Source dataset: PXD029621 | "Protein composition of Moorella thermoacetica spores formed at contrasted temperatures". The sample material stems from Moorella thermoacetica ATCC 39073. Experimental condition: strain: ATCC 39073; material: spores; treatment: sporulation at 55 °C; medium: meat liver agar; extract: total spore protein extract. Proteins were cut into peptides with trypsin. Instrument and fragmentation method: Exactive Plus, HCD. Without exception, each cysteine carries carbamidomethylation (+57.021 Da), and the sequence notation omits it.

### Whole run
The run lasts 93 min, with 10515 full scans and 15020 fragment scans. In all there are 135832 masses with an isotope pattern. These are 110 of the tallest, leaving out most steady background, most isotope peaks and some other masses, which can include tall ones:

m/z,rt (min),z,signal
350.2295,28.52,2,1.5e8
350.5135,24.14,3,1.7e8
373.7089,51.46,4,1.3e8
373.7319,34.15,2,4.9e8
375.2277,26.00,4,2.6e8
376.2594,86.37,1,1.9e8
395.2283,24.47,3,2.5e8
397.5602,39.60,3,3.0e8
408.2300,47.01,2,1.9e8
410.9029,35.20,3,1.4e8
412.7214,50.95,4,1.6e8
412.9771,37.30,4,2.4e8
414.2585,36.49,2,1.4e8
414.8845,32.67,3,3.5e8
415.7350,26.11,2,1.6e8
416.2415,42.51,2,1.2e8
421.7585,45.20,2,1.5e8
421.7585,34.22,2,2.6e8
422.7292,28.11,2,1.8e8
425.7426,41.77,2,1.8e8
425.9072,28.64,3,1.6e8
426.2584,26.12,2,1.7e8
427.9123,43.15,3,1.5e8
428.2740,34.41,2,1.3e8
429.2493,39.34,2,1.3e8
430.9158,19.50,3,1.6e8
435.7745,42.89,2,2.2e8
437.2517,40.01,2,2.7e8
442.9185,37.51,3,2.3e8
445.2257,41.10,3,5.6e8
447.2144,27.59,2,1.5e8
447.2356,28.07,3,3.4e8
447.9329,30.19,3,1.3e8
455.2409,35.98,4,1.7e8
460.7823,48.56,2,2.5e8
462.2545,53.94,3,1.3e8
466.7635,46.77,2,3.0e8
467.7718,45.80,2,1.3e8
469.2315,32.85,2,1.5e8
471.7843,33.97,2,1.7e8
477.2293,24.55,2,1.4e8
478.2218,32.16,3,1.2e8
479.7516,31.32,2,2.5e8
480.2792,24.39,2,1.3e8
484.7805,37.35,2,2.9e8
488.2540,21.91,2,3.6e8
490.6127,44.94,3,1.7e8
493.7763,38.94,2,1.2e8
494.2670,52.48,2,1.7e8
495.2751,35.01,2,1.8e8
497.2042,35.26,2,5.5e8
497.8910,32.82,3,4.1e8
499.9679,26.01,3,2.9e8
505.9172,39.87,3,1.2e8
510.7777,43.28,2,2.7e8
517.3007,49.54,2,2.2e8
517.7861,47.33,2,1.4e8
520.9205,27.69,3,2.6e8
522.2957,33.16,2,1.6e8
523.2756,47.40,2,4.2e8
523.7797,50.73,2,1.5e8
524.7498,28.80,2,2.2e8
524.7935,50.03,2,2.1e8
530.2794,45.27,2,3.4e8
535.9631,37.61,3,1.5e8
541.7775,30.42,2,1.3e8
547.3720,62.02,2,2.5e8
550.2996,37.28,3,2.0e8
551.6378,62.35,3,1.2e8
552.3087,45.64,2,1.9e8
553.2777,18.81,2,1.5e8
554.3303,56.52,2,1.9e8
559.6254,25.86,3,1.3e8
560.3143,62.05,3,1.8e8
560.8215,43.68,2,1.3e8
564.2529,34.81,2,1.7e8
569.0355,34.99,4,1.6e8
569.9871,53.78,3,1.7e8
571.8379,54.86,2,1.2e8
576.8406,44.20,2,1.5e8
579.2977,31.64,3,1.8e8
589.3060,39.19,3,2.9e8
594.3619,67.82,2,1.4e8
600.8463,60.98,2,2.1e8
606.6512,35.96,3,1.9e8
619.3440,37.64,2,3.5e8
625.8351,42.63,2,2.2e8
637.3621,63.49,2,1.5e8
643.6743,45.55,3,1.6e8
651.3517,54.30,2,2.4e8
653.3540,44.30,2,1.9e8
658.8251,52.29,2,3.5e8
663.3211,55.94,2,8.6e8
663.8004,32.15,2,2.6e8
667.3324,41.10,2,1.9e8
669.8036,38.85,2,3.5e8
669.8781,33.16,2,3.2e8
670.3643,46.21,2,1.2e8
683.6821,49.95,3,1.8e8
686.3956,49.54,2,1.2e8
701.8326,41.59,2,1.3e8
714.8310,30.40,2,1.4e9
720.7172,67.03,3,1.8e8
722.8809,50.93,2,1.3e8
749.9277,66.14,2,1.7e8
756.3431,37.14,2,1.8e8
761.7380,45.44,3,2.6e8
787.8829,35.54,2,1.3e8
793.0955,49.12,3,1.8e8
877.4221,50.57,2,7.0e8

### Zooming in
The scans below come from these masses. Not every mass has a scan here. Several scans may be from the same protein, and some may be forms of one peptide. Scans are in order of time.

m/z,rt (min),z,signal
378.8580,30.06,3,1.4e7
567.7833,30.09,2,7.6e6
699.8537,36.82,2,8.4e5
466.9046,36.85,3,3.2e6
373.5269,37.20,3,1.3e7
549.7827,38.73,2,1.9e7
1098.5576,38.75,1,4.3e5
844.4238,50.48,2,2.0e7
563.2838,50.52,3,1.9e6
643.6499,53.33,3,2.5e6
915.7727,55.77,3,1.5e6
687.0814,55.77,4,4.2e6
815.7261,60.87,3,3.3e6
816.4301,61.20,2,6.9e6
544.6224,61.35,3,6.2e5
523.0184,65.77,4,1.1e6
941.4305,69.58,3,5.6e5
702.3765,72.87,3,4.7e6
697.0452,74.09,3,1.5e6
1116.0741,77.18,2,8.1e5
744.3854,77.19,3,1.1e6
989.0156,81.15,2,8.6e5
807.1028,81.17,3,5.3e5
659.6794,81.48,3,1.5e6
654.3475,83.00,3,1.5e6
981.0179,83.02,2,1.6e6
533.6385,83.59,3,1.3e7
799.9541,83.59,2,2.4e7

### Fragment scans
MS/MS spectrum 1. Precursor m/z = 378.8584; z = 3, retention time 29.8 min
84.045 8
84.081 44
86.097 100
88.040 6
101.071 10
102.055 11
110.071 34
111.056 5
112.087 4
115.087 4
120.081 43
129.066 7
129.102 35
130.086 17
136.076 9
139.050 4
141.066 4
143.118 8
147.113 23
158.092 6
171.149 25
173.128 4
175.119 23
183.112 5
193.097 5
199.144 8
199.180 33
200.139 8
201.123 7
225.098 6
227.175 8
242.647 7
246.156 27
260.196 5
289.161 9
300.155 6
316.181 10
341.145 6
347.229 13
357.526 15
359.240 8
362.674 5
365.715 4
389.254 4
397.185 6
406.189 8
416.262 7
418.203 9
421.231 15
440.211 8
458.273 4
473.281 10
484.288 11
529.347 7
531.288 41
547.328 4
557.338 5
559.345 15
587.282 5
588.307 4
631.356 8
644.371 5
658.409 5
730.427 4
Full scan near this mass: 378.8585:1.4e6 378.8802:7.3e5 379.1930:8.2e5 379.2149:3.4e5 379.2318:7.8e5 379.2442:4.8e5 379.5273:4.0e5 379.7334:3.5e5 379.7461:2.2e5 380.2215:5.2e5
Explained peaks:
| m/z | ion |
|---|---|
| 147.11 | y1 |
| 260.20 | y2 |
| 347.23 | y3 |
| 484.29 | y4 |
| 242.65 | y4^2 |
| 631.36 | y5 |
| 316.18 | y5^2 |
| 730.43 | y6 |
| 365.72 | y6^2 |
| 129.10 | y1-H2O |
| 130.09 | y1-NH3 |
| 421.23 | y7-H2O^2 |
| 141.07 | b2-CH4SO |
| 341.15 | b4-CH4SO |
| 440.21 | b5-CH4SO |
| 587.28 | b6-CH4SO |
| 357.53 | prec-CH4SO^3 |
| 300.16 | int(AEV) |
| 84.05 | immonium E-H2O |
| 84.08 | immonium K-NH3 |
| 86.10 | immonium L/I |
| 102.06 | immonium E |
| 110.07 | immonium H |
| 120.08 | immonium F |
Interpretation: M[Oxidation]GAEVFHSLK
Match confidence: confident, 99%
Probably co-isolated: KFISADGGIAR [z=3] - y1 175.12, y2 246.16, y3 359.24, b3 389.25, y4 416.26, y5 473.28, y6 588.31

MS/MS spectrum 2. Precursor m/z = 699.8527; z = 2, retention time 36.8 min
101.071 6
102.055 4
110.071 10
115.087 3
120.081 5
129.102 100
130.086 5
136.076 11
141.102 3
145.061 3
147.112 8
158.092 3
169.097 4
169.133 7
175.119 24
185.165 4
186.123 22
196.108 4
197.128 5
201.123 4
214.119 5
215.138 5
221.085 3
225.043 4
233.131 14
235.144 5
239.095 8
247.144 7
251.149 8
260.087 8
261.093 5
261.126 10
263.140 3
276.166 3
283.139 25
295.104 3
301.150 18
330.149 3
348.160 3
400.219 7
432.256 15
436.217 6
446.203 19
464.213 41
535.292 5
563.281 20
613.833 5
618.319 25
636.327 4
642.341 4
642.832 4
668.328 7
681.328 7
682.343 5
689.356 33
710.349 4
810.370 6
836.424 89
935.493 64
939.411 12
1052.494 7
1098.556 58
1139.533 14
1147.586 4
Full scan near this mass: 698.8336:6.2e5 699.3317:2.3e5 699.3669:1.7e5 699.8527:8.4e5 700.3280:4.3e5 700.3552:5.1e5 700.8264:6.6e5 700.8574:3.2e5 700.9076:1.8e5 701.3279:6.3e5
Explained peaks:
| m/z | ion |
|---|---|
| 175.12 | y1 |
| 276.17 | y2 |
| 432.26 | y4 |
| 618.32 | y6 |
| 689.36 | y7 |
| 836.42 | y8 |
| 935.49 | y9 |
| 1098.56 | y10 |
| 613.83 | y11^2 |
| 642.34 | y12^2 |
| 301.15 | b3 |
| 464.21 | b4 |
| 563.28 | b5 |
| 710.35 | b6 |
| 158.09 | y1-NH3 |
| 283.14 | b3-H2O |
| 446.20 | b4-H2O |
| 145.06 | a2 |
| 436.22 | a4 |
| 186.12 | int(GK) |
| 201.12 | int(VT) |
| 235.14 | int(YV-CO) |
| 247.14 | int(VF) |
| 263.14 | int(YV) |
| 102.06 | immonium E |
| 120.08 | immonium F |
| 136.08 | immonium Y |
Interpretation: DGKYVFAGEGVTR
Match confidence: confident, 99%

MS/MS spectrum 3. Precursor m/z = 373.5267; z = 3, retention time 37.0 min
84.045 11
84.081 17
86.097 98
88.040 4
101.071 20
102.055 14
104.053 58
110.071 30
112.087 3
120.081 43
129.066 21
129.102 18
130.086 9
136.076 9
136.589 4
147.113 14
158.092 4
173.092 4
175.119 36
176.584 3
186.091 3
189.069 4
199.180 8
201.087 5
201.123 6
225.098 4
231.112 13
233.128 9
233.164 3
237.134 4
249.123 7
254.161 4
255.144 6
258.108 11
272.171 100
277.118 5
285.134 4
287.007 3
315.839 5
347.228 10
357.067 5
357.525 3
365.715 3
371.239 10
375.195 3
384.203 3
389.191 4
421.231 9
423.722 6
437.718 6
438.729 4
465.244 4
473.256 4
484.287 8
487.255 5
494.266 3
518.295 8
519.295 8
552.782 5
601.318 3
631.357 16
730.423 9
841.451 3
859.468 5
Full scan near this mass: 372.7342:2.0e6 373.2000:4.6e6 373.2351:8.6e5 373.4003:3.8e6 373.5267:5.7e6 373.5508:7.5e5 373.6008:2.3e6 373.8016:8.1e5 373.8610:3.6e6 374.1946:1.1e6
Against scan 1, the neutral mass is about 16.00 Da lighter. Recurring here: scan 1's y1, y3, y4, y5, y6 and y6^2.
Explained peaks:
| m/z | ion |
|---|---|
| 147.11 | y1 |
| 347.23 | y3 |
| 484.29 | y4 |
| 631.36 | y5 |
| 730.42 | y6 |
| 365.72 | y6^2 |
| 859.47 | y7 |
| 494.27 | y9^2 |
| 189.07 | b2 |
| 129.10 | y1-H2O |
| 130.09 | y1-NH3 |
| 841.45 | y7-H2O |
| 421.23 | y7-H2O^2 |
| 101.07 | int(GA-CO) |
| 129.07 | int(GA) |
| 173.09 | int(AE-CO) |
| 201.09 | int(AE) |
| 201.12 | int(SL) |
| 225.10 | int(HS) |
| 258.11 | int(GAE) |
| 285.13 | int(FH) |
| 384.20 | int(VFH) |
| 84.05 | immonium E-H2O |
| 84.08 | immonium K-NH3 |
| 86.10 | immonium L/I |
| 102.06 | immonium E |
| 104.05 | immonium M |
| 110.07 | immonium H |
| 120.08 | immonium F |
Interpretation: MGAEVFHSLK
Match confidence: confident, 99%

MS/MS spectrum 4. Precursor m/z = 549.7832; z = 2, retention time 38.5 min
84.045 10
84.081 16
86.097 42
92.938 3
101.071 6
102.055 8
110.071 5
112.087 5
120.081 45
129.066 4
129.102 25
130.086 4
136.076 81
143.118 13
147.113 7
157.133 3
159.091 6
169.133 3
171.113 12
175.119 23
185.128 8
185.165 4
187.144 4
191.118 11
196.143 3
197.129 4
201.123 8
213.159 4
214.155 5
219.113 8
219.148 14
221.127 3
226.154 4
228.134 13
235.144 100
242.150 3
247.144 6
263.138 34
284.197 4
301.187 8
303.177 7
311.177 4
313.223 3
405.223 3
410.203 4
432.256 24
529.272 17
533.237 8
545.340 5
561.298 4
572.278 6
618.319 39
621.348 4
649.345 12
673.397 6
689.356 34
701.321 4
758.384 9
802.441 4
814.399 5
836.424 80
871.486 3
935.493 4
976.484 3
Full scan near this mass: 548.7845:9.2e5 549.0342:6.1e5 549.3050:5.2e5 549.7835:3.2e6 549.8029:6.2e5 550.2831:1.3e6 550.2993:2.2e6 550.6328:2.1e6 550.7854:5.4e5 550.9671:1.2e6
Against scan 2, the neutral mass is about 300.14 Da lighter. Recurring here: scan 2's y1, y4, y6, y7, y8 and y9. Moved by the same mass: that scan's b5 to 263.14 (b2 here), b6 to 410.20 (b3 here).
Explained peaks:
| m/z | ion |
|---|---|
| 175.12 | y1 |
| 432.26 | y4 |
| 561.30 | y5 |
| 618.32 | y6 |
| 689.36 | y7 |
| 836.42 | y8 |
| 935.49 | y9 |
| 263.14 | b2 |
| 410.20 | b3 |
| 235.14 | a2 |
| 101.07 | int(AG-CO) |
| 129.07 | int(AG) |
| 191.12 | int(FA-CO) |
| 201.12 | int(VT) |
| 219.11 | int(FA) |
| 219.15 | int(VF-CO) |
| 247.14 | int(VF) |
| 84.05 | immonium E-H2O |
| 102.06 | immonium E |
| 112.09 | immonium R-NH3 |
| 120.08 | immonium F |
| 136.08 | immonium Y |
Interpretation: YVFAGEGVTR
Match confidence: confident, 99%

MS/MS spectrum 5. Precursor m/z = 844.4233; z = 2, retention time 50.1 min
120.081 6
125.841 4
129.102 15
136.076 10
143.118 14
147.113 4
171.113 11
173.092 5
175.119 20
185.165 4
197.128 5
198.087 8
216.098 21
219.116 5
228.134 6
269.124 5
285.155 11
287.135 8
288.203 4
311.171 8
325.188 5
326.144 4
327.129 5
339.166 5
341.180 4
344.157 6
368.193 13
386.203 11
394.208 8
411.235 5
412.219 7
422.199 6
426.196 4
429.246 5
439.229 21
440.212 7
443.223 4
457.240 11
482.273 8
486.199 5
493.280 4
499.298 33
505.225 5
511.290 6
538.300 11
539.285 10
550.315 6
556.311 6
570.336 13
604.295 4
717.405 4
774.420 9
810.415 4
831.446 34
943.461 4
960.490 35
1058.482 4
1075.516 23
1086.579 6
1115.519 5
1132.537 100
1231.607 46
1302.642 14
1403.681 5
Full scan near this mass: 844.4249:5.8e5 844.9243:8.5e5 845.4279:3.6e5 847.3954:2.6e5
Explained peaks:
| m/z | ion |
|---|---|
| 175.12 | y1 |
| 288.20 | y2 |
| 499.30 | y4 |
| 570.34 | y5 |
| 717.41 | y6 |
| 774.42 | y7 |
| 831.45 | y8 |
| 960.49 | y9 |
| 1075.52 | y10 |
| 1132.54 | y11 |
| 1231.61 | y12 |
| 1302.64 | y13 |
| 1403.68 | y14 |
| 171.11 | b2 |
| 285.16 | b3 |
| 386.20 | b4 |
| 457.24 | b5 |
| 556.31 | b6 |
| 482.27 | y4-NH3 |
| 943.46 | y9-NH3 |
| 1058.48 | y10-NH3 |
| 1115.52 | y11-NH3 |
| 368.19 | b4-H2O |
| 439.23 | b5-H2O |
| 440.21 | b5-NH3 |
| 538.30 | b6-H2O |
| 539.29 | b6-NH3 |
| 143.12 | a2 |
| 429.25 | a5 |
| 173.09 | int(TA) |
| 198.09 | int(NT-H2O) |
| 216.10 | int(NT) |
| 228.13 | int(LN) |
| 269.12 | int(NTA-H2O) |
| 287.14 | int(NTA) |
| 325.19 | int(PNL) |
| 120.08 | immonium F |
Interpretation: GLNTAVGDEGGFAPNLR
Match confidence: confident, 99%

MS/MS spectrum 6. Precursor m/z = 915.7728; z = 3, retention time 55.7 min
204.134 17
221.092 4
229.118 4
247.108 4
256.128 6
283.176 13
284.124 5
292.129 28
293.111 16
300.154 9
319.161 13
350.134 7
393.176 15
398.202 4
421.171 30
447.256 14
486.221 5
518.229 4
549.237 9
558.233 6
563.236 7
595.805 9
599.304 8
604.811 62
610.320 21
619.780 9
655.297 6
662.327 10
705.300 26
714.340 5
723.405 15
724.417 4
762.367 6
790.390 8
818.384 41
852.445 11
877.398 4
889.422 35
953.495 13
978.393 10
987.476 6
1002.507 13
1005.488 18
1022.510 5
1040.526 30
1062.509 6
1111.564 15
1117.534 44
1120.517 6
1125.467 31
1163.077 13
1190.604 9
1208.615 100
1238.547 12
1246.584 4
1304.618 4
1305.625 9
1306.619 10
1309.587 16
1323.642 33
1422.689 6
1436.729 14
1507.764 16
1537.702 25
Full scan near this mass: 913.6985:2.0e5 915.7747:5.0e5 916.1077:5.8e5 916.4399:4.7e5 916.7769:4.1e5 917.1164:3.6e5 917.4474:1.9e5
Explained peaks:
| m/z | ion |
|---|---|
| 204.13 | y2 |
| 319.16 | y3 |
| 447.26 | y4 |
| 610.32 | y5 |
| 723.41 | y6 |
| 852.45 | y7 |
| 953.50 | y8 |
| 1040.53 | y9 |
| 1111.56 | y10 |
| 1208.62 | y11 |
| 604.81 | y11^2 |
| 1323.64 | y12 |
| 662.33 | y12^2 |
| 1436.73 | y13 |
| 1507.76 | y14 |
| 1163.08 | y21^2 |
| 292.13 | b3 |
| 421.17 | b4 |
| 518.23 | b5 |
| 978.39 | b9 |
| 1125.47 | b10 |
| 563.24 | b10^2 |
| 1238.55 | b11 |
| 619.78 | b11^2 |
| 1309.59 | b12 |
| 655.30 | b12^2 |
| 1537.70 | b14 |
| 1022.51 | y9-H2O |
| 1190.60 | y11-H2O |
| 595.81 | y11-H2O^2 |
| 1305.63 | y12-H2O |
| 1306.62 | y12-NH3 |
| 393.18 | a4 |
| 221.09 | int(GY) |
| 229.12 | int(LD) |
| 256.13 | int(PAS) |
| 283.18 | int(PGK) |
| 284.12 | int(EPG) |
| 293.11 | int(YE) |
| 300.15 | int(ALD) |
| 350.13 | int(GYE) |
| 398.20 | int(PGKD) |
| 486.22 | int(PASTE) |
| 558.23 | int(PGKDC) |
| 599.30 | int(PASTEL) |
| 705.30 | int(PGKDCF) |
Interpretation: AGYEPGKDCFIALDPASTELYKDGK
Match confidence: confident, 99%

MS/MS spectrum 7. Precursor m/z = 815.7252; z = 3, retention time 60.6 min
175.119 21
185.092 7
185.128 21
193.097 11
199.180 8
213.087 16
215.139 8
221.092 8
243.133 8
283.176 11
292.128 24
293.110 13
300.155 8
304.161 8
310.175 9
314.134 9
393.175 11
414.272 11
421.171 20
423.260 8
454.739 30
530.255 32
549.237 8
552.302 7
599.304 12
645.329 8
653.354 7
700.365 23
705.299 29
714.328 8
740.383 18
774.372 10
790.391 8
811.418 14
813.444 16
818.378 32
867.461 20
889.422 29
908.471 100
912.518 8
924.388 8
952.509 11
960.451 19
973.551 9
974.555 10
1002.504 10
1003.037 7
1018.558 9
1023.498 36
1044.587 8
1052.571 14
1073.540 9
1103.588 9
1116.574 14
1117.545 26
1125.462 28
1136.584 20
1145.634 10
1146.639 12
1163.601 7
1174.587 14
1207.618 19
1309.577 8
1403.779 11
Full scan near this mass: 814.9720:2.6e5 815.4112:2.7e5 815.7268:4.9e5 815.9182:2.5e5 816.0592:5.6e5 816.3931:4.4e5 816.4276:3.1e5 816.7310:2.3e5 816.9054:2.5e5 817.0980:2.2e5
Compared with scan 6, this peptide measures about 300.14 Da lighter. The peaks in common include scan 6's b3, b4, b10 and b12. Shifted by that mass: scan 6's y5 to 310.18 (y2 here), y6 to 423.26 (y3 here), y7 to 552.30 (y4 here), y8 to 653.35 (y5 here), y9 to 740.38 (y6 here).
Explained peaks:
| m/z | ion |
|---|---|
| 310.18 | y2 |
| 423.26 | y3 |
| 552.30 | y4 |
| 653.35 | y5 |
| 740.38 | y6 |
| 811.42 | y7 |
| 908.47 | y8 |
| 454.74 | y8^2 |
| 1023.50 | y9 |
| 1136.58 | y10 |
| 1207.62 | y11 |
| 292.13 | b3 |
| 421.17 | b4 |
| 1125.46 | b10 |
| 1309.58 | b12 |
| 393.18 | a4 |
| 283.18 | int(PGK) |
| 300.16 | int(ALD) |
| 599.30 | int(PASTEL) |
| 705.30 | int(PGKDCF) |
Interpretation: AGYEPGKDCFIALDPASTELYK
Match confidence: confident, 99%

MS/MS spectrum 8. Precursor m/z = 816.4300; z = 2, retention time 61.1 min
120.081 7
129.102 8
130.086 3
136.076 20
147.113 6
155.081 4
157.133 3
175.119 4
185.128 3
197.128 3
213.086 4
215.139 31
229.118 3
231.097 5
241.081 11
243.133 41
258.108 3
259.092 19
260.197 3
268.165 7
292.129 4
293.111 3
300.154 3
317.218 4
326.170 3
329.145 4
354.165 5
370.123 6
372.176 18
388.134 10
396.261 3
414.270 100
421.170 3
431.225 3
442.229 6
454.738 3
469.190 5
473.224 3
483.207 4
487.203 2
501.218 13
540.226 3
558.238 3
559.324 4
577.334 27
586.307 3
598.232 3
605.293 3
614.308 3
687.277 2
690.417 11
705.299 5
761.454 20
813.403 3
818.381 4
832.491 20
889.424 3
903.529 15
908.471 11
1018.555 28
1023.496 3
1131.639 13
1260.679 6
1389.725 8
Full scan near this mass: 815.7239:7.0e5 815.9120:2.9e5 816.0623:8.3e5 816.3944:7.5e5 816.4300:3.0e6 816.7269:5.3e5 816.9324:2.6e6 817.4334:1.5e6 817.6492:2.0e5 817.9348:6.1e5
Explained peaks:
| m/z | ion |
|---|---|
| 147.11 | y1 |
| 260.20 | y2 |
| 317.22 | y3 |
| 414.27 | y4 |
| 577.33 | y5 |
| 690.42 | y6 |
| 761.45 | y7 |
| 832.49 | y8 |
| 903.53 | y9 |
| 1018.56 | y10 |
| 1131.64 | y11 |
| 1260.68 | y12 |
| 1389.73 | y13 |
| 243.13 | b2 |
| 372.18 | b3 |
| 501.22 | b4 |
| 614.31 | b5 |
| 129.10 | y1-H2O |
| 130.09 | y1-NH3 |
| 396.26 | y4-H2O |
| 354.17 | b3-H2O |
| 483.21 | b4-H2O |
| 215.14 | a2 |
| 473.22 | a4 |
| 586.31 | a5 |
| 155.08 | int(PG) |
| 157.13 | int(AL-CO) |
| 185.13 | int(AL) |
| 229.12 | int(LD) |
| 231.10 | int(EE-CO) |
| 241.08 | int(EE-H2O) |
| 258.11 | int(DAA) |
| 259.09 | int(EE) |
| 268.17 | int(PGL) |
| 300.15 | int(LDA) |
| 329.15 | int(DAAA) |
| 370.12 | int(EEE-H2O) |
| 388.13 | int(EEE) |
| 431.23 | int(LYPG) |
| 487.20 | int(EELD) |
| 136.08 | immonium Y |
Interpretation: IEEELDAAALYPGLK
Match confidence: confident, 99%
Probably co-isolated: AGYEPGKDCFIALDPASTELYK [z=3] - b3 292.13, b4 421.17, y8 908.47, y9 1023.50

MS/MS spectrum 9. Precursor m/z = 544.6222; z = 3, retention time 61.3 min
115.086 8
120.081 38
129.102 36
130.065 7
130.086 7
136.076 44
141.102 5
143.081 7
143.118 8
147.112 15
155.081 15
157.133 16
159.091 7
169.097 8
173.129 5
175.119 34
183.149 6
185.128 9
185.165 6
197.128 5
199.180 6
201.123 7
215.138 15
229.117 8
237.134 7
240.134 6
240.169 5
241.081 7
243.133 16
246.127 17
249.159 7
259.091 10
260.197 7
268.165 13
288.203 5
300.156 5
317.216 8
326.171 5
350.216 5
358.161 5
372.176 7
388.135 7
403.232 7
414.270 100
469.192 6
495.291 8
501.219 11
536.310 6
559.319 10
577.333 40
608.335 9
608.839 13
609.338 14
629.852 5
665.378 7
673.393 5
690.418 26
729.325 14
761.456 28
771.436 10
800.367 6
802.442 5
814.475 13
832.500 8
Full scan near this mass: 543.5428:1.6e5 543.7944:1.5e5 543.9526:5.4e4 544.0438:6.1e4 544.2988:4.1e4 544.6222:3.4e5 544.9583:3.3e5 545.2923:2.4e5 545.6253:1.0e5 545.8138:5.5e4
Same neutral mass as scan 8, at another charge and at about the same time. Recurring here: that scan's y1, y2, y3, y4, y5, y6, y7 and y8.
Explained peaks:
| m/z | ion |
|---|---|
| 147.11 | y1 |
| 260.20 | y2 |
| 317.22 | y3 |
| 414.27 | y4 |
| 577.33 | y5 |
| 690.42 | y6 |
| 761.46 | y7 |
| 832.50 | y8 |
| 243.13 | b2 |
| 372.18 | b3 |
| 501.22 | b4 |
| 729.33 | b6 |
| 800.37 | b7 |
| 129.10 | y1-H2O |
| 130.09 | y1-NH3 |
| 673.39 | y6-NH3 |
| 215.14 | a2 |
| 115.09 | int(AA-CO) |
| 143.08 | int(AA) |
| 155.08 | int(PG) |
| 157.13 | int(AL-CO) |
| 185.13 | int(AL) |
| 201.12 | int(LD-CO) |
| 229.12 | int(LD) |
| 241.08 | int(EE-H2O) |
| 259.09 | int(EE) |
| 268.17 | int(PGL) |
| 300.16 | int(LDA) |
| 358.16 | int(ELD) |
| 388.14 | int(EEE) |
| 136.08 | immonium Y |
Interpretation: IEEELDAAALYPGLK
Match confidence: confident, 99%

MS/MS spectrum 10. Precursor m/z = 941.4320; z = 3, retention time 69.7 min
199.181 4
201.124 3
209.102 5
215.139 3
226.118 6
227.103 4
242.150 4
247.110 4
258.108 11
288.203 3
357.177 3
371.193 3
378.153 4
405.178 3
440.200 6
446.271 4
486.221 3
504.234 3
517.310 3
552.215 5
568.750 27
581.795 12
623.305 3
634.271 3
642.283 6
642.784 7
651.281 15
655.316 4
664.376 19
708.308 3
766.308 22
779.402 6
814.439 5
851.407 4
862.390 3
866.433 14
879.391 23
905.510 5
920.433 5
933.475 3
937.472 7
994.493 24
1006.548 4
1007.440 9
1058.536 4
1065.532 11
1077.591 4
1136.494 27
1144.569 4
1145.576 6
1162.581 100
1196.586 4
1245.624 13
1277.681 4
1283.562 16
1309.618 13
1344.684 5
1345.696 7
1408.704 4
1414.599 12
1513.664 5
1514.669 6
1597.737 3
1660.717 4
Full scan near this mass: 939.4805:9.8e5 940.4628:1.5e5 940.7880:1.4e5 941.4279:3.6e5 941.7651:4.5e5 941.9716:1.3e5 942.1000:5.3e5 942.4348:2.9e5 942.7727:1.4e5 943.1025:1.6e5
Explained peaks:
| m/z | ion |
|---|---|
| 288.20 | y2 |
| 446.27 | y4 |
| 517.31 | y5 |
| 664.38 | y6 |
| 779.40 | y7 |
| 866.43 | y8 |
| 937.47 | y9 |
| 994.49 | y10 |
| 1065.53 | y11 |
| 1162.58 | y12 |
| 581.80 | y12^2 |
| 1309.62 | y13 |
| 655.32 | y13^2 |
| 209.10 | b2 |
| 552.22 | b5 |
| 651.28 | b6 |
| 766.31 | b7 |
| 879.39 | b8 |
| 440.20 | b8^2 |
| 1007.44 | b9 |
| 504.23 | b9^2 |
| 1136.49 | b10 |
| 568.75 | b10^2 |
| 1283.56 | b11 |
| 642.28 | b11^2 |
| 1414.60 | b12 |
| 1513.66 | b13 |
| 1660.72 | b14 |
| 1144.57 | y12-H2O |
| 1245.62 | y13-CH4SO |
| 1344.68 | y14-CH4SO |
| 226.12 | int(PAG) |
| 242.15 | int(IQ) |
| 247.11 | int(VM[Oxidation]) |
| 258.11 | int(QE) |
| 357.18 | int(DIQ) |
| 371.19 | int(IQE) |
| 378.15 | int(MVM[Oxidation]) |
| 405.18 | int(QEF) |
| 486.22 | int(DIQE) |
| 642.78 | b11^2 isotope |
| 1145.58 | y12-H2O isotope |
| 1345.70 | y14-CH4SO isotope |
| 1514.67 | b13 isotope |
Interpretation: HADNNVDIQEFMVM[Oxidation]PAGASDFASALR
Match confidence: confident, 99%

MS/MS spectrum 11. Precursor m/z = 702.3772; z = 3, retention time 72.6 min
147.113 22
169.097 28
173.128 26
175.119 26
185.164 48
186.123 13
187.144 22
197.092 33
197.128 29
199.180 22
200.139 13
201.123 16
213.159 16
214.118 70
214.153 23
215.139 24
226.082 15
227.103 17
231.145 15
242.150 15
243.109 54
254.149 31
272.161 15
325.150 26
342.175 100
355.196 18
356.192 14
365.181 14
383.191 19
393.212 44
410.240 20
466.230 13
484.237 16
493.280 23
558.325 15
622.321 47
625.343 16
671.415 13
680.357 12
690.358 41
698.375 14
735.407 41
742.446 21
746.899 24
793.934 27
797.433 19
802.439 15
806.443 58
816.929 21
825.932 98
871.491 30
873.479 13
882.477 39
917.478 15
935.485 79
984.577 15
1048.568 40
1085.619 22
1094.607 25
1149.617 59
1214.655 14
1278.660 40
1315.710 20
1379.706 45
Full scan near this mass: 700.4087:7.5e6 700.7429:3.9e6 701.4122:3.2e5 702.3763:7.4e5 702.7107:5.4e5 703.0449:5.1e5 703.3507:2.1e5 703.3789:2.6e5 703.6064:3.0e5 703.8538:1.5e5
Explained peaks:
| m/z | ion |
|---|---|
| 147.11 | y1 |
| 493.28 | y4 |
| 622.32 | y5 |
| 735.41 | y6 |
| 806.44 | y7 |
| 935.49 | y8 |
| 1048.57 | y9 |
| 1149.62 | y10 |
| 1278.66 | y11 |
| 1379.71 | y12 |
| 690.36 | y12^2 |
| 746.90 | y13^2 |
| 825.93 | y15^2 |
| 882.48 | y16^2 |
| 214.12 | b2 |
| 342.18 | b3 |
| 558.33 | y5-CH4SO |
| 742.45 | y7-CH4SO |
| 871.49 | y8-CH4SO |
| 917.48 | y8-H2O |
| 984.58 | y9-CH4SO |
| 1085.62 | y10-CH4SO |
| 1214.66 | y11-CH4SO |
| 1315.71 | y12-CH4SO |
| 793.93 | y15-CH4SO^2 |
| 816.93 | y15-H2O^2 |
| 197.09 | b2-NH3 |
| 325.15 | b3-NH3 |
| 186.12 | a2 |
| 187.14 | int(TL-CO) |
| 197.13 | int(TL-H2O) |
| 200.14 | int(AK) |
| 214.15 | int(QI-CO) |
| 215.14 | int(TL) |
| 242.15 | int(QI) |
| 243.11 | int(NQ) |
| 254.15 | int(IGT-H2O) |
| 272.16 | int(IGT) |
| 356.19 | int(NQI) |
Interpretation: VNQIGTLTETLEAIEM[Oxidation]AKK
Match confidence: confident, 99%

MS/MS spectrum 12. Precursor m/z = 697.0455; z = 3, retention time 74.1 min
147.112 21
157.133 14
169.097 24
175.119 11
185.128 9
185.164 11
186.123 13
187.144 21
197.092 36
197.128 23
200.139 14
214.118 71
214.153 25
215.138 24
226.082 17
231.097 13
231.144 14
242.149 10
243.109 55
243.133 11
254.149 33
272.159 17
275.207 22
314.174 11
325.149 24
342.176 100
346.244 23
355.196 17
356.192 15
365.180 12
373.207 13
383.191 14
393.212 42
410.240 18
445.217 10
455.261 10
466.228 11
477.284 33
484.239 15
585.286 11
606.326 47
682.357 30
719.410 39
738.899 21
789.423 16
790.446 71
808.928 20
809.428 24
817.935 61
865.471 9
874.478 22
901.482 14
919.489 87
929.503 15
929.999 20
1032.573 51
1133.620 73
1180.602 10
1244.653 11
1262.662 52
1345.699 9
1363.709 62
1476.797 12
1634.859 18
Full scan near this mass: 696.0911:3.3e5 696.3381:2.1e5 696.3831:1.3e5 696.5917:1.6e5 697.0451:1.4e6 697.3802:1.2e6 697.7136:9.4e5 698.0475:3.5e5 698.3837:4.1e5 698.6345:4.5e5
Relative to scan 11, this peptide measures about 16.00 Da lighter. Recurring here: scan 11's b2, b3 and y1. Moved by the same mass: scan 11's y4 to 477.28, y5 to 606.33, y6 to 719.41, y7 to 790.45, y8 to 919.49.
Explained peaks:
| m/z | ion |
|---|---|
| 147.11 | y1 |
| 275.21 | y2 |
| 346.24 | y3 |
| 477.28 | y4 |
| 606.33 | y5 |
| 719.41 | y6 |
| 790.45 | y7 |
| 919.49 | y8 |
| 1032.57 | y9 |
| 1133.62 | y10 |
| 1262.66 | y11 |
| 1363.71 | y12 |
| 682.36 | y12^2 |
| 1476.80 | y13 |
| 738.90 | y13^2 |
| 789.42 | y14^2 |
| 1634.86 | y15 |
| 817.94 | y15^2 |
| 874.48 | y16^2 |
| 214.12 | b2 |
| 342.18 | b3 |
| 455.26 | b4 |
| 901.48 | y8-H2O |
| 1244.65 | y11-H2O |
| 1345.70 | y12-H2O |
| 808.93 | y15-H2O^2 |
| 809.43 | y15-NH3^2 |
| 865.47 | y16-H2O^2 |
| 929.50 | y17-H2O^2 |
| 930.00 | y17-NH3^2 |
| 197.09 | b2-NH3 |
| 325.15 | b3-NH3 |
| 186.12 | a2 |
| 157.13 | int(AI-CO) |
| 185.13 | int(AI) |
| 187.14 | int(TL-CO) |
| 197.13 | int(TL-H2O) |
| 200.14 | int(AK) |
| 214.15 | int(QI-CO) |
| 215.14 | int(TL) |
| 231.10 | int(TE) |
| 242.15 | int(QI) |
| 243.11 | int(NQ) |
| 243.13 | int(LE) |
| 254.15 | int(IGT-H2O) |
| 272.16 | int(IGT) |
| 356.19 | int(NQI) |
| 373.21 | int(GTLT) |
Interpretation: VNQIGTLTETLEAIEMAKK
Match confidence: confident, 99%

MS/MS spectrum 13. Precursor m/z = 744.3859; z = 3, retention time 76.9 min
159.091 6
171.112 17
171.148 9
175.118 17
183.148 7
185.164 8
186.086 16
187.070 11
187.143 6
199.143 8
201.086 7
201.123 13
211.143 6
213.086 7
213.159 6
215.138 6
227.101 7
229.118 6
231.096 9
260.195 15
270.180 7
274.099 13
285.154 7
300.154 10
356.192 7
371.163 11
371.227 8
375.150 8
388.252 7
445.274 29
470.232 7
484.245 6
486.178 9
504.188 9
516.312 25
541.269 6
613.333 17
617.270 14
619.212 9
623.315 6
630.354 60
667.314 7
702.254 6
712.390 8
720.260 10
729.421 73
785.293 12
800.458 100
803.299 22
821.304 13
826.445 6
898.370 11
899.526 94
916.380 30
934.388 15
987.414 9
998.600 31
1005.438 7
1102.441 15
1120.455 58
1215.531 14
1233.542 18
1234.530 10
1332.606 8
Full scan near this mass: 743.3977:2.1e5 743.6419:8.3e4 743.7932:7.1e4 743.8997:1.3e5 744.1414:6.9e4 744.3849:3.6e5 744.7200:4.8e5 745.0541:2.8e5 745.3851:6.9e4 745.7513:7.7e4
Explained peaks:
| m/z | ion |
|---|---|
| 260.20 | y2 |
| 388.25 | y3 |
| 445.27 | y4 |
| 516.31 | y5 |
| 630.35 | y6 |
| 729.42 | y7 |
| 800.46 | y8 |
| 899.53 | y9 |
| 998.60 | y10 |
| 274.10 | b3 |
| 375.15 | b4 |
| 504.19 | b5 |
| 619.21 | b6 |
| 720.26 | b7 |
| 821.30 | b8 |
| 934.39 | b9 |
| 1005.44 | b10 |
| 1120.46 | b11 |
| 1233.54 | b12 |
| 1332.61 | b13 |
| 371.23 | y3-NH3 |
| 613.33 | y6-NH3 |
| 712.39 | y7-NH3 |
| 486.18 | b5-H2O |
| 702.25 | b7-H2O |
| 803.30 | b8-H2O |
| 916.38 | b9-H2O |
| 987.41 | b10-H2O |
| 1102.44 | b11-H2O |
| 1215.53 | b12-H2O |
| 171.11 | int(VA) |
| 171.15 | int(VV-CO) |
| 185.16 | int(IV-CO) |
| 186.09 | int(NA) |
| 187.07 | int(GE) |
| 187.14 | int(TI-CO) |
| 199.14 | int(VV) |
| 201.12 | int(DI-CO) |
| 213.09 | int(ET-H2O) |
| 213.16 | int(IV) |
| 215.14 | int(TI) |
| 229.12 | int(DI) |
| 231.10 | int(ET) |
| 270.18 | int(VVA) |
| 285.15 | int(AVN) |
| 300.15 | int(IAD) |
| 356.19 | int(AVNA) |
| 371.16 | int(NAGQ) |
Interpretation: SGETEDTTIADIVVAVNAGQIK
Match confidence: confident, 99%

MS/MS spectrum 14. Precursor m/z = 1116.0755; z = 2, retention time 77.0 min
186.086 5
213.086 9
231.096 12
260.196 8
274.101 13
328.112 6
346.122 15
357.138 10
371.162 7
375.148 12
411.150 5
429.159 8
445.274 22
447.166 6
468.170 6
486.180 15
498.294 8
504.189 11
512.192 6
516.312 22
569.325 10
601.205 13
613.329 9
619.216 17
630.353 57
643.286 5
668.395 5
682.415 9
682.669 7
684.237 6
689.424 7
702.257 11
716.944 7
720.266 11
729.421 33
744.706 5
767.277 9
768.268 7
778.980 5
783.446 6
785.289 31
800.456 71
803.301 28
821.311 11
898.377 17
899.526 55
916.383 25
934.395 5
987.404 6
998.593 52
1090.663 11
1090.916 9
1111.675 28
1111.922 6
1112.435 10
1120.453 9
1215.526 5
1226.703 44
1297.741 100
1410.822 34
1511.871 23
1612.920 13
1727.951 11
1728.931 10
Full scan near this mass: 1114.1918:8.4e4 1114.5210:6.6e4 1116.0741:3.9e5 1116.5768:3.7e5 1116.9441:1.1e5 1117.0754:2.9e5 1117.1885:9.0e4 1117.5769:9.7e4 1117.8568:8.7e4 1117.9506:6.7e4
The same neutral mass as scan 13, at another charge and at about the same time. Recurring here: scan 13's y2, y4, y5, y6, y7, y8, y9 and y10.
Explained peaks:
| m/z | ion |
|---|---|
| 260.20 | y2 |
| 445.27 | y4 |
| 516.31 | y5 |
| 630.35 | y6 |
| 729.42 | y7 |
| 800.46 | y8 |
| 899.53 | y9 |
| 998.59 | y10 |
| 1111.68 | y11 |
| 1226.70 | y12 |
| 1297.74 | y13 |
| 1410.82 | y14 |
| 1511.87 | y15 |
| 1612.92 | y16 |
| 1727.95 | y17 |
| 274.10 | b3 |
| 375.15 | b4 |
| 504.19 | b5 |
| 619.22 | b6 |
| 720.27 | b7 |
| 821.31 | b8 |
| 934.40 | b9 |
| 1120.45 | b11 |
| 613.33 | y6-NH3 |
| 357.14 | b4-H2O |
| 486.18 | b5-H2O |
| 601.21 | b6-H2O |
| 702.26 | b7-H2O |
| 803.30 | b8-H2O |
| 916.38 | b9-H2O |
| 1215.53 | b12-H2O |
| 186.09 | int(NA) |
| 213.09 | int(ET-H2O) |
| 231.10 | int(ET) |
| 328.11 | int(TED-H2O) |
| 346.12 | int(TED) |
| 447.17 | int(TEDT) |
Interpretation: SGETEDTTIADIVVAVNAGQIK
Match confidence: confident, 99%

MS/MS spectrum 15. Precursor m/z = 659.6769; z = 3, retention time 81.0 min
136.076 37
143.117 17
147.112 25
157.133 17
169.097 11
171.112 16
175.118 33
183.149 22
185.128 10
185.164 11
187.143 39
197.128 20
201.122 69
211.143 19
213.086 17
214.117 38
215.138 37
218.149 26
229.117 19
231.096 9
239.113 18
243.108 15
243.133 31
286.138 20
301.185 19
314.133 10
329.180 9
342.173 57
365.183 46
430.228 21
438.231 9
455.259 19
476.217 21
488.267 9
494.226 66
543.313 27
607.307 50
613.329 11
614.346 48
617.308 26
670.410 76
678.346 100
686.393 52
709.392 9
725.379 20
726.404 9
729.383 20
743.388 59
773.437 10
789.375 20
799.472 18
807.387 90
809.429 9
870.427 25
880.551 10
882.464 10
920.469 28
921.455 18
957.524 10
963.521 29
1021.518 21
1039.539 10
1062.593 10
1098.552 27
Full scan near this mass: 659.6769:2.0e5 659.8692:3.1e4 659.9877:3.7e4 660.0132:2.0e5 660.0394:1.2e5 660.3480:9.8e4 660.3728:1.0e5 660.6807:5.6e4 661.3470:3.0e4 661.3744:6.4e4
Against scan 11, the neutral mass is about 128.10 Da lighter. The peaks in common include scan 11's b2, b3 and y1. Shifted by that mass: that scan's y4 to 365.18 (y3 here), y5 to 494.23 (y4 here), y6 to 607.31 (y5 here), y7 to 678.35 (y6 here), y8 to 807.39 (y7 here).
Explained peaks:
| m/z | ion |
|---|---|
| 147.11 | y1 |
| 218.15 | y2 |
| 365.18 | y3 |
| 494.23 | y4 |
| 607.31 | y5 |
| 678.35 | y6 |
| 807.39 | y7 |
| 920.47 | y8 |
| 1021.52 | y9 |
| 882.46 | y16^2 |
| 214.12 | b2 |
| 342.17 | b3 |
| 455.26 | b4 |
| 613.33 | b6 |
| 726.40 | b7 |
| 201.12 | y2-NH3 |
| 301.19 | y3-CH4SO |
| 430.23 | y4-CH4SO |
| 476.22 | y4-H2O |
| 543.31 | y5-CH4SO |
| 614.35 | y6-CH4SO |
| 743.39 | y7-CH4SO |
| 789.38 | y7-H2O |
| 957.52 | y9-CH4SO |
| 617.31 | y11-H2O^2 |
| 809.43 | y15-H2O^2 |
| 438.23 | b4-NH3 |
| 709.39 | b7-NH3 |
| 1039.54 | b10-H2O |
| 143.12 | int(IG-CO) |
| 157.13 | int(AI-CO) |
| 171.11 | int(IG) |
| 185.13 | int(AI) |
| 187.14 | int(TL-CO) |
| 197.13 | int(TL-H2O) |
| 213.09 | int(TE-H2O) |
| 215.14 | int(TL) |
| 231.10 | int(TE) |
| 243.11 | int(NQ) |
| 243.13 | int(LE) |
Interpretation: VNQIGTLTETLEAIEM[Oxidation]AK
Match confidence: confident, 99%

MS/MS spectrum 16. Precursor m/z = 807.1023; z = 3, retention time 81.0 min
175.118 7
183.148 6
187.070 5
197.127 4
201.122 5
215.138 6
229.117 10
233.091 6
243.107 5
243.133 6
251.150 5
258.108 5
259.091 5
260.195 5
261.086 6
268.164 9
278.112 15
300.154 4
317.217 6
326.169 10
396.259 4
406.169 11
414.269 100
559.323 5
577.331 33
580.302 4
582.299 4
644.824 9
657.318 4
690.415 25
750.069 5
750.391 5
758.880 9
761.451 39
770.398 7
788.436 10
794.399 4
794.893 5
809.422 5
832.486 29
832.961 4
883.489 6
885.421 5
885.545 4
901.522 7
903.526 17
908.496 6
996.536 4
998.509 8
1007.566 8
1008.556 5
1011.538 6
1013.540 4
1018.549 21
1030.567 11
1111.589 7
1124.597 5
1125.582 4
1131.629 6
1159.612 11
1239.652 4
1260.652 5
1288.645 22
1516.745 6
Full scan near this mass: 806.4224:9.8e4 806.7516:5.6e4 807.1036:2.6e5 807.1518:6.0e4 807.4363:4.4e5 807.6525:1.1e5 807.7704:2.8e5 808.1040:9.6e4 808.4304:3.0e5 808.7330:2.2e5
Compared with scan 8, this peptide measures about 787.44 Da heavier. Recurring here: that scan's y4, y5, y6, y7, y8, y9, y10 and y11. Moved by the same mass: scan 8's b2 to 1030.57 (b8 here), b3 to 1159.61 (b9 here), b4 to 1288.65 (b10 here).
Explained peaks:
| m/z | ion |
|---|---|
| 260.20 | y2 |
| 317.22 | y3 |
| 414.27 | y4 |
| 577.33 | y5 |
| 690.42 | y6 |
| 761.45 | y7 |
| 832.49 | y8 |
| 903.53 | y9 |
| 1018.55 | y10 |
| 1131.63 | y11 |
| 1007.57 | y18^2 |
| 278.11 | b2 |
| 406.17 | b3 |
| 788.44 | b6 |
| 901.52 | b7 |
| 1030.57 | b8 |
| 1159.61 | b9 |
| 580.30 | b9^2 |
| 1288.65 | b10 |
| 644.82 | b10^2 |
| 1516.75 | b12 |
| 758.88 | b12^2 |
| 794.40 | b13^2 |
| 396.26 | y4-H2O |
| 261.09 | b2-NH3 |
| 1013.54 | b8-NH3 |
| 1260.65 | a10 |
| 187.07 | int(DA) |
| 201.12 | int(LD-CO) |
| 215.14 | int(IE-CO) |
| 229.12 | int(LD) |
| 243.11 | int(NQ) |
| 243.13 | int(IE) |
| 258.11 | int(DAA) |
| 259.09 | int(EE) |
| 268.16 | int(PGL) |
| 300.15 | int(LDA) |
Interpretation: YNQLLRIEEELDAAALYPGLK
Match confidence: confident, 99%

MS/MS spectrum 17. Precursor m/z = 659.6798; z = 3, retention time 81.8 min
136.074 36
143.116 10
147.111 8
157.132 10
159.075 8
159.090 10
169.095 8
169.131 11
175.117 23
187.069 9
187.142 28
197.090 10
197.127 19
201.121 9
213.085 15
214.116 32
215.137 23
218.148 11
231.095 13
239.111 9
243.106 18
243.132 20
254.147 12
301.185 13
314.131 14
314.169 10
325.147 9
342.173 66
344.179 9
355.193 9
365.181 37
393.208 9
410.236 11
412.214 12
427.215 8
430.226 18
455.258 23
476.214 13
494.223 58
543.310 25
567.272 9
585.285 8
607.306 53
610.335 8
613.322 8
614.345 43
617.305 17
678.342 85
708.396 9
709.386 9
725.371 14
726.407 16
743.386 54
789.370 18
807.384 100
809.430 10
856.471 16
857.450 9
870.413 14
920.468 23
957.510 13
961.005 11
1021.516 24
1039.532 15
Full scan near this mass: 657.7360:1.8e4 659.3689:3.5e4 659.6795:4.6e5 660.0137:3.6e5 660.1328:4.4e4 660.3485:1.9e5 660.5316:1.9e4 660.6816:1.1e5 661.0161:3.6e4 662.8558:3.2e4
The same precursor as scan 15. The peaks in common include that scan's y2, y3, y4, y5, y6, y7, y8 and y9.
Explained peaks:
| m/z | ion |
|---|---|
| 147.11 | y1 |
| 218.15 | y2 |
| 365.18 | y3 |
| 494.22 | y4 |
| 607.31 | y5 |
| 678.34 | y6 |
| 807.38 | y7 |
| 920.47 | y8 |
| 1021.52 | y9 |
| 214.12 | b2 |
| 342.17 | b3 |
| 455.26 | b4 |
| 613.32 | b6 |
| 726.41 | b7 |
| 201.12 | y2-NH3 |
| 301.19 | y3-CH4SO |
| 430.23 | y4-CH4SO |
| 476.21 | y4-H2O |
| 543.31 | y5-CH4SO |
| 614.35 | y6-CH4SO |
| 743.39 | y7-CH4SO |
| 789.37 | y7-H2O |
| 856.47 | y8-CH4SO |
| 957.51 | y9-CH4SO |
| 567.27 | y10-NH3^2 |
| 617.31 | y11-H2O^2 |
| 197.09 | b2-NH3 |
| 325.15 | b3-NH3 |
| 708.40 | b7-H2O |
| 709.39 | b7-NH3 |
| 1039.53 | b10-H2O |
| 159.08 | int(GT) |
| 187.14 | int(TL-CO) |
| 197.13 | int(TL-H2O) |
| 213.09 | int(TE-H2O) |
| 215.14 | int(TL) |
| 231.10 | int(TE) |
| 243.11 | int(NQ) |
| 243.13 | int(LE) |
| 314.17 | int(LEA) |
| 344.18 | int(LTE) |
Interpretation: VNQIGTLTETLEAIEM[Oxidation]AK
Match confidence: confident, 99%

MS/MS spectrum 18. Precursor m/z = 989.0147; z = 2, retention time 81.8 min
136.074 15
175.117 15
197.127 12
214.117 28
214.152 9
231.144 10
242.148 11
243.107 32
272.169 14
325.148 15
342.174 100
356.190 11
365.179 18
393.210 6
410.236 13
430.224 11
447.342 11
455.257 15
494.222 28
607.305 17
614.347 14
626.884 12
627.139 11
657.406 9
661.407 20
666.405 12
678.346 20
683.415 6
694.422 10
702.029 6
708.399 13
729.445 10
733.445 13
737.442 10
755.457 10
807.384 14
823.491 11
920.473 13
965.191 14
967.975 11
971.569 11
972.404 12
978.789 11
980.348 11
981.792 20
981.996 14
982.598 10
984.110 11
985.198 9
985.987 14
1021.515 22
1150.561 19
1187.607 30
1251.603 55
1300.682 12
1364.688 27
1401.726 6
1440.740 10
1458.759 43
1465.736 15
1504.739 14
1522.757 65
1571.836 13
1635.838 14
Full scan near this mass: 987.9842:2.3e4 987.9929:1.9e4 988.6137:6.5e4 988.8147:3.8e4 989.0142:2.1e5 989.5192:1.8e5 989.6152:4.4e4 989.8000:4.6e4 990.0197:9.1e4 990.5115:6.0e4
Same neutral mass as scan 17, at another charge and at about the same time. The peaks in common include scan 17's b4, y3, y4, y5, y6, y7, y8 and y9.
Explained peaks:
| m/z | ion |
|---|---|
| 365.18 | y3 |
| 494.22 | y4 |
| 607.31 | y5 |
| 678.35 | y6 |
| 807.38 | y7 |
| 920.47 | y8 |
| 1021.52 | y9 |
| 1150.56 | y10 |
| 1251.60 | y11 |
| 1364.69 | y12 |
| 1465.74 | y13 |
| 1522.76 | y14 |
| 1635.84 | y15 |
| 214.12 | b2 |
| 342.17 | b3 |
| 455.26 | b4 |
| 430.22 | y4-CH4SO |
| 614.35 | y6-CH4SO |
| 1187.61 | y11-CH4SO |
| 1300.68 | y12-CH4SO |
| 1458.76 | y14-CH4SO |
| 1504.74 | y14-H2O |
| 1571.84 | y15-CH4SO |
| 325.15 | b3-NH3 |
| 708.40 | b7-H2O |
| 214.15 | int(QI-CO) |
| 242.15 | int(QI) |
| 243.11 | int(NQ) |
| 356.19 | int(NQI) |
Interpretation: VNQIGTLTETLEAIEM[Oxidation]AK
Match confidence: confident, 99%

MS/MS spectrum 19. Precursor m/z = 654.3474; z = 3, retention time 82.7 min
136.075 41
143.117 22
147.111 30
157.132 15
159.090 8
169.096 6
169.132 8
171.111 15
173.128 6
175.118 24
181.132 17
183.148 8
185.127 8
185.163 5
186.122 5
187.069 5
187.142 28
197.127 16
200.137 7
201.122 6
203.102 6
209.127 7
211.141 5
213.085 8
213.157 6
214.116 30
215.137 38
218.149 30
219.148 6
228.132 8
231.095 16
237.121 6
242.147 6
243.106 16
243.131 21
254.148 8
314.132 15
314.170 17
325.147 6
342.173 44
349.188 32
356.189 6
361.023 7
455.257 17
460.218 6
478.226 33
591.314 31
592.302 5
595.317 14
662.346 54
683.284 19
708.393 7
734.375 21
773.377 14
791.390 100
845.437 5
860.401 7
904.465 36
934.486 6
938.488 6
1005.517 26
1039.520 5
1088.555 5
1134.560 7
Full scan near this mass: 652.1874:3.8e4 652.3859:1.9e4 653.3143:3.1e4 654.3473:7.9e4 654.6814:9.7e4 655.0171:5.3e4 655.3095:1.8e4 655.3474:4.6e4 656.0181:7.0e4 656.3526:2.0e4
Relative to scan 15, the neutral mass is about 15.99 Da lighter. The peaks in common include scan 15's b2, b3, b4, y1 and y2. Shifted by that mass: scan 15's y3 to 349.19, y4 to 478.23, y5 to 591.31, y6 to 662.35, y7 to 791.39.
Explained peaks:
| m/z | ion |
|---|---|
| 147.11 | y1 |
| 218.15 | y2 |
| 349.19 | y3 |
| 478.23 | y4 |
| 591.31 | y5 |
| 662.35 | y6 |
| 791.39 | y7 |
| 904.47 | y8 |
| 1005.52 | y9 |
| 1134.56 | y10 |
| 214.12 | b2 |
| 342.17 | b3 |
| 455.26 | b4 |
| 200.14 | y2-H2O |
| 201.12 | y2-NH3 |
| 460.22 | y4-H2O |
| 773.38 | y7-H2O |
| 325.15 | b3-NH3 |
| 595.32 | b6-H2O |
| 708.39 | b7-H2O |
| 938.49 | b9-H2O |
| 1039.52 | b10-H2O |
| 186.12 | a2 |
| 143.12 | int(IG-CO) |
| 157.13 | int(AI-CO) |
| 171.11 | int(IG) |
| 185.13 | int(AI) |
| 187.14 | int(TL-CO) |
| 197.13 | int(TL-H2O) |
| 203.10 | int(TE-CO) |
| 213.09 | int(TE-H2O) |
| 215.14 | int(TL) |
| 231.10 | int(TE) |
| 242.15 | int(QI) |
| 243.11 | int(NQ) |
| 243.13 | int(LE) |
| 314.17 | int(LEA) |
| 356.19 | int(NQI) |
Interpretation: VNQIGTLTETLEAIEMAK
Match confidence: confident, 99%

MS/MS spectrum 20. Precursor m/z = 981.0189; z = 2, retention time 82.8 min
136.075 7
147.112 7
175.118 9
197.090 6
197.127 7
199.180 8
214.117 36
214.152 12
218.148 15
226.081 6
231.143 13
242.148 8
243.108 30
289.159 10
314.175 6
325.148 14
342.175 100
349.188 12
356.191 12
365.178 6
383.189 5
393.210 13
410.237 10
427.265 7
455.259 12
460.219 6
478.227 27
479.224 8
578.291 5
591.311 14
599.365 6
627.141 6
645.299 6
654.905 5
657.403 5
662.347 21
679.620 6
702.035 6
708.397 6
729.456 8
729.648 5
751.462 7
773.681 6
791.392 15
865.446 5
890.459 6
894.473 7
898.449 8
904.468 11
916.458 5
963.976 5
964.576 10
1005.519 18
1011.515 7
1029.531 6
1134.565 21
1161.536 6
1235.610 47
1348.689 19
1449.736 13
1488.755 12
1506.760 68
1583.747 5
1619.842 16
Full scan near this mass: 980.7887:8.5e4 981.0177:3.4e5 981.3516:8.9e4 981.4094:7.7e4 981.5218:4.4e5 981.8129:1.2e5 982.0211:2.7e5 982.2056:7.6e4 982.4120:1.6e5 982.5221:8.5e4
The same neutral mass as scan 19, in a different charge state and at about the same time. The peaks in common include scan 19's y3, y4, y5, y6, y7, y8, y9 and y10.
Explained peaks:
| m/z | ion |
|---|---|
| 147.11 | y1 |
| 218.15 | y2 |
| 349.19 | y3 |
| 478.23 | y4 |
| 591.31 | y5 |
| 662.35 | y6 |
| 791.39 | y7 |
| 904.47 | y8 |
| 1005.52 | y9 |
| 1134.57 | y10 |
| 1235.61 | y11 |
| 1348.69 | y12 |
| 1449.74 | y13 |
| 1506.76 | y14 |
| 1619.84 | y15 |
| 214.12 | b2 |
| 342.18 | b3 |
| 455.26 | b4 |
| 460.22 | y4-H2O |
| 1488.76 | y14-H2O |
| 865.45 | y16-H2O^2 |
| 197.09 | b2-NH3 |
| 325.15 | b3-NH3 |
| 708.40 | b7-H2O |
| 314.18 | a3 |
| 427.27 | a4 |
| 214.15 | int(QI-CO) |
| 242.15 | int(QI) |
| 243.11 | int(NQ) |
| 356.19 | int(NQI) |
Interpretation: VNQIGTLTETLEAIEMAK
Match confidence: confident, 99%

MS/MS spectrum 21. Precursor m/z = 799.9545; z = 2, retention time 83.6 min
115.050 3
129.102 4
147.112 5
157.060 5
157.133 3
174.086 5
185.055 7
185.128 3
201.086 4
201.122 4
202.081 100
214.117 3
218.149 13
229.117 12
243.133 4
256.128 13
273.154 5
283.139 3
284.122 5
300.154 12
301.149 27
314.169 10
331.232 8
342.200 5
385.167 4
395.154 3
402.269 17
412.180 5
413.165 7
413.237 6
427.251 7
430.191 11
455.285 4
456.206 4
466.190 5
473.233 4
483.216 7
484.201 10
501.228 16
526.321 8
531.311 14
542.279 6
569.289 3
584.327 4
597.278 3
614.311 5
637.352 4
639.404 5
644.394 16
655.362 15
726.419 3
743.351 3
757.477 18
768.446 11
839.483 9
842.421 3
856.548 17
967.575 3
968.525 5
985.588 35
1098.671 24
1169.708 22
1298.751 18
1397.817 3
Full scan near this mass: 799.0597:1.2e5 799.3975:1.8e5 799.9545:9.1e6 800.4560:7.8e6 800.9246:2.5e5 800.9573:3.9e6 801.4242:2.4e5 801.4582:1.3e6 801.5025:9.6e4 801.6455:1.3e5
Explained peaks:
| m/z | ion |
|---|---|
| 147.11 | y1 |
| 218.15 | y2 |
| 331.23 | y3 |
| 402.27 | y4 |
| 531.31 | y5 |
| 644.39 | y6 |
| 757.48 | y7 |
| 856.55 | y8 |
| 985.59 | y9 |
| 1098.67 | y10 |
| 1169.71 | y11 |
| 1298.75 | y12 |
| 1397.82 | y13 |
| 202.08 | b2 |
| 301.15 | b3 |
| 430.19 | b4 |
| 501.23 | b5 |
| 614.31 | b6 |
| 743.35 | b7 |
| 842.42 | b8 |
| 129.10 | y1-H2O |
| 201.12 | y2-NH3 |
| 967.58 | y9-H2O |
| 185.06 | b2-NH3 |
| 283.14 | b3-H2O |
| 284.12 | b3-NH3 |
| 412.18 | b4-H2O |
| 413.17 | b4-NH3 |
| 483.22 | b5-H2O |
| 484.20 | b5-NH3 |
| 174.09 | a2 |
| 273.15 | a3 |
| 473.23 | a5 |
| 157.13 | int(AI-CO) |
| 185.13 | int(AI) |
| 201.09 | int(EA) |
| 214.12 | int(NV) |
| 229.12 | int(VE) |
| 243.13 | int(IE) |
| 300.15 | int(VEA) |
| 314.17 | int(EAI) |
| 342.20 | int(IEV) |
| 413.24 | int(VEAI) |
| 427.25 | int(LLEA) |
| 455.29 | int(IEVL) |
Interpretation: SNVEAIEVLLEAIAK
Match confidence: confident, 99%

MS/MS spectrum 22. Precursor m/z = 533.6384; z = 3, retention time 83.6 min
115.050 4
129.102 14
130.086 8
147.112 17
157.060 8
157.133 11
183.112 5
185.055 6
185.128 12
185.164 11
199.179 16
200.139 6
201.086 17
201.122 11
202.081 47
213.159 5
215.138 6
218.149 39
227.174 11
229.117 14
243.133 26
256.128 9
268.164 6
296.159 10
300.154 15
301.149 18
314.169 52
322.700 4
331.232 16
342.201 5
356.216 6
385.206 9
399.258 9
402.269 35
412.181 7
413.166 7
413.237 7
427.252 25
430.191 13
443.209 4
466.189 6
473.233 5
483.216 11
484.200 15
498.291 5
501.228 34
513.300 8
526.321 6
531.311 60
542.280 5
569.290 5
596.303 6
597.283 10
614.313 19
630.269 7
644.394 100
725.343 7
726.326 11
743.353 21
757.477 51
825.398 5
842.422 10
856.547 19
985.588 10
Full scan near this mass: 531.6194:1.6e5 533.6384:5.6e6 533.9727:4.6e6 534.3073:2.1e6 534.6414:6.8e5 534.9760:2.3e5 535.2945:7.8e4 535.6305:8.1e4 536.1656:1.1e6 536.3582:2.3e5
The same neutral mass as scan 21, at another charge and at about the same time. Recurring here: scan 21's y2, y3, y4, y5, y6, y7, y8 and y9.
Explained peaks:
| m/z | ion |
|---|---|
| 147.11 | y1 |
| 218.15 | y2 |
| 331.23 | y3 |
| 402.27 | y4 |
| 531.31 | y5 |
| 644.39 | y6 |
| 322.70 | y6^2 |
| 757.48 | y7 |
| 856.55 | y8 |
| 985.59 | y9 |
| 202.08 | b2 |
| 301.15 | b3 |
| 430.19 | b4 |
| 501.23 | b5 |
| 614.31 | b6 |
| 743.35 | b7 |
| 842.42 | b8 |
| 129.10 | y1-H2O |
| 130.09 | y1-NH3 |
| 200.14 | y2-H2O |
| 201.12 | y2-NH3 |
| 513.30 | y5-H2O |
| 185.06 | b2-NH3 |
| 412.18 | b4-H2O |
| 413.17 | b4-NH3 |
| 483.22 | b5-H2O |
| 484.20 | b5-NH3 |
| 596.30 | b6-H2O |
| 597.28 | b6-NH3 |
| 725.34 | b7-H2O |
| 726.33 | b7-NH3 |
| 825.40 | b8-NH3 |
| 473.23 | a5 |
| 157.13 | int(AI-CO) |
| 185.13 | int(AI) |
| 185.16 | int(VL-CO) |
| 199.18 | int(LL-CO) |
| 201.09 | int(EA) |
| 213.16 | int(VL) |
| 215.14 | int(IE-CO) |
| 227.17 | int(LL) |
| 229.12 | int(VE) |
| 243.13 | int(IE) |
| 296.16 | int(EAI-H2O) |
| 300.15 | int(VEA) |
| 314.17 | int(EAI) |
| 342.20 | int(IEV) |
| 356.22 | int(LLE) |
| 385.21 | int(EAIA) |
| 413.24 | int(VEAI) |
| 427.25 | int(LLEA) |
| 443.21 | int(EAIE) |
Interpretation: SNVEAIEVLLEAIAK
Match confidence: confident, 99%

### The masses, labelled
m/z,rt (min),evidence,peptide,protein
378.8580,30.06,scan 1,M[Oxidation]GAEVFHSLK,eno
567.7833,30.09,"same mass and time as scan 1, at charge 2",M[Oxidation]GAEVFHSLK,eno
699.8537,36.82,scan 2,DGKYVFAGEGVTR,eno
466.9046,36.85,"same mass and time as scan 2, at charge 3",DGKYVFAGEGVTR,eno
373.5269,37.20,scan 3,MGAEVFHSLK,eno
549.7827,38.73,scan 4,YVFAGEGVTR,eno
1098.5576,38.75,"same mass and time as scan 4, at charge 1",YVFAGEGVTR,eno
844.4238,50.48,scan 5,GLNTAVGDEGGFAPNLR,eno
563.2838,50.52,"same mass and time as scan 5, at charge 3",GLNTAVGDEGGFAPNLR,eno
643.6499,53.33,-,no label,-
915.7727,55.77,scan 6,AGYEPGKDCFIALDPASTELYKDGK,eno
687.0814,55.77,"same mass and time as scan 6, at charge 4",AGYEPGKDCFIALDPASTELYKDGK,eno
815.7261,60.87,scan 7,AGYEPGKDCFIALDPASTELYK,eno
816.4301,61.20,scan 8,IEEELDAAALYPGLK,eno
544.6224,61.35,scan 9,IEEELDAAALYPGLK,eno
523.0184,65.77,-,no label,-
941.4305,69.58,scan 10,HADNNVDIQEFMVM[Oxidation]PAGASDFASALR,eno
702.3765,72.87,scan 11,VNQIGTLTETLEAIEM[Oxidation]AKK,eno
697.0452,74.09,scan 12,VNQIGTLTETLEAIEMAKK,eno
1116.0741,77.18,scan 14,SGETEDTTIADIVVAVNAGQIK,eno
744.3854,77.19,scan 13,SGETEDTTIADIVVAVNAGQIK,eno
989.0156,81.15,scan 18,VNQIGTLTETLEAIEM[Oxidation]AK,eno
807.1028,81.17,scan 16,YNQLLRIEEELDAAALYPGLK,eno
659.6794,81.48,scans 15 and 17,VNQIGTLTETLEAIEM[Oxidation]AK,eno
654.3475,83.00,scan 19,VNQIGTLTETLEAIEMAK,eno
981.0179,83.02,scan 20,VNQIGTLTETLEAIEMAK,eno
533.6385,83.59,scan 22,SNVEAIEVLLEAIAK,eno
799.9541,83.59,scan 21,SNVEAIEVLLEAIAK,eno

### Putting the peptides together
- Scans 1, 2, 3, 4, 5, 6, 7, 8, 9, 10, 11, 12, 13, 14, 15, 16, 17, 18, 19, 20, 21 and 22: 13 peptides of Enolase (eno, Q2RLT8). These scans cover residues 155-190, 197-263, 338-356, 367-388 and 401-421 of its 428 residues.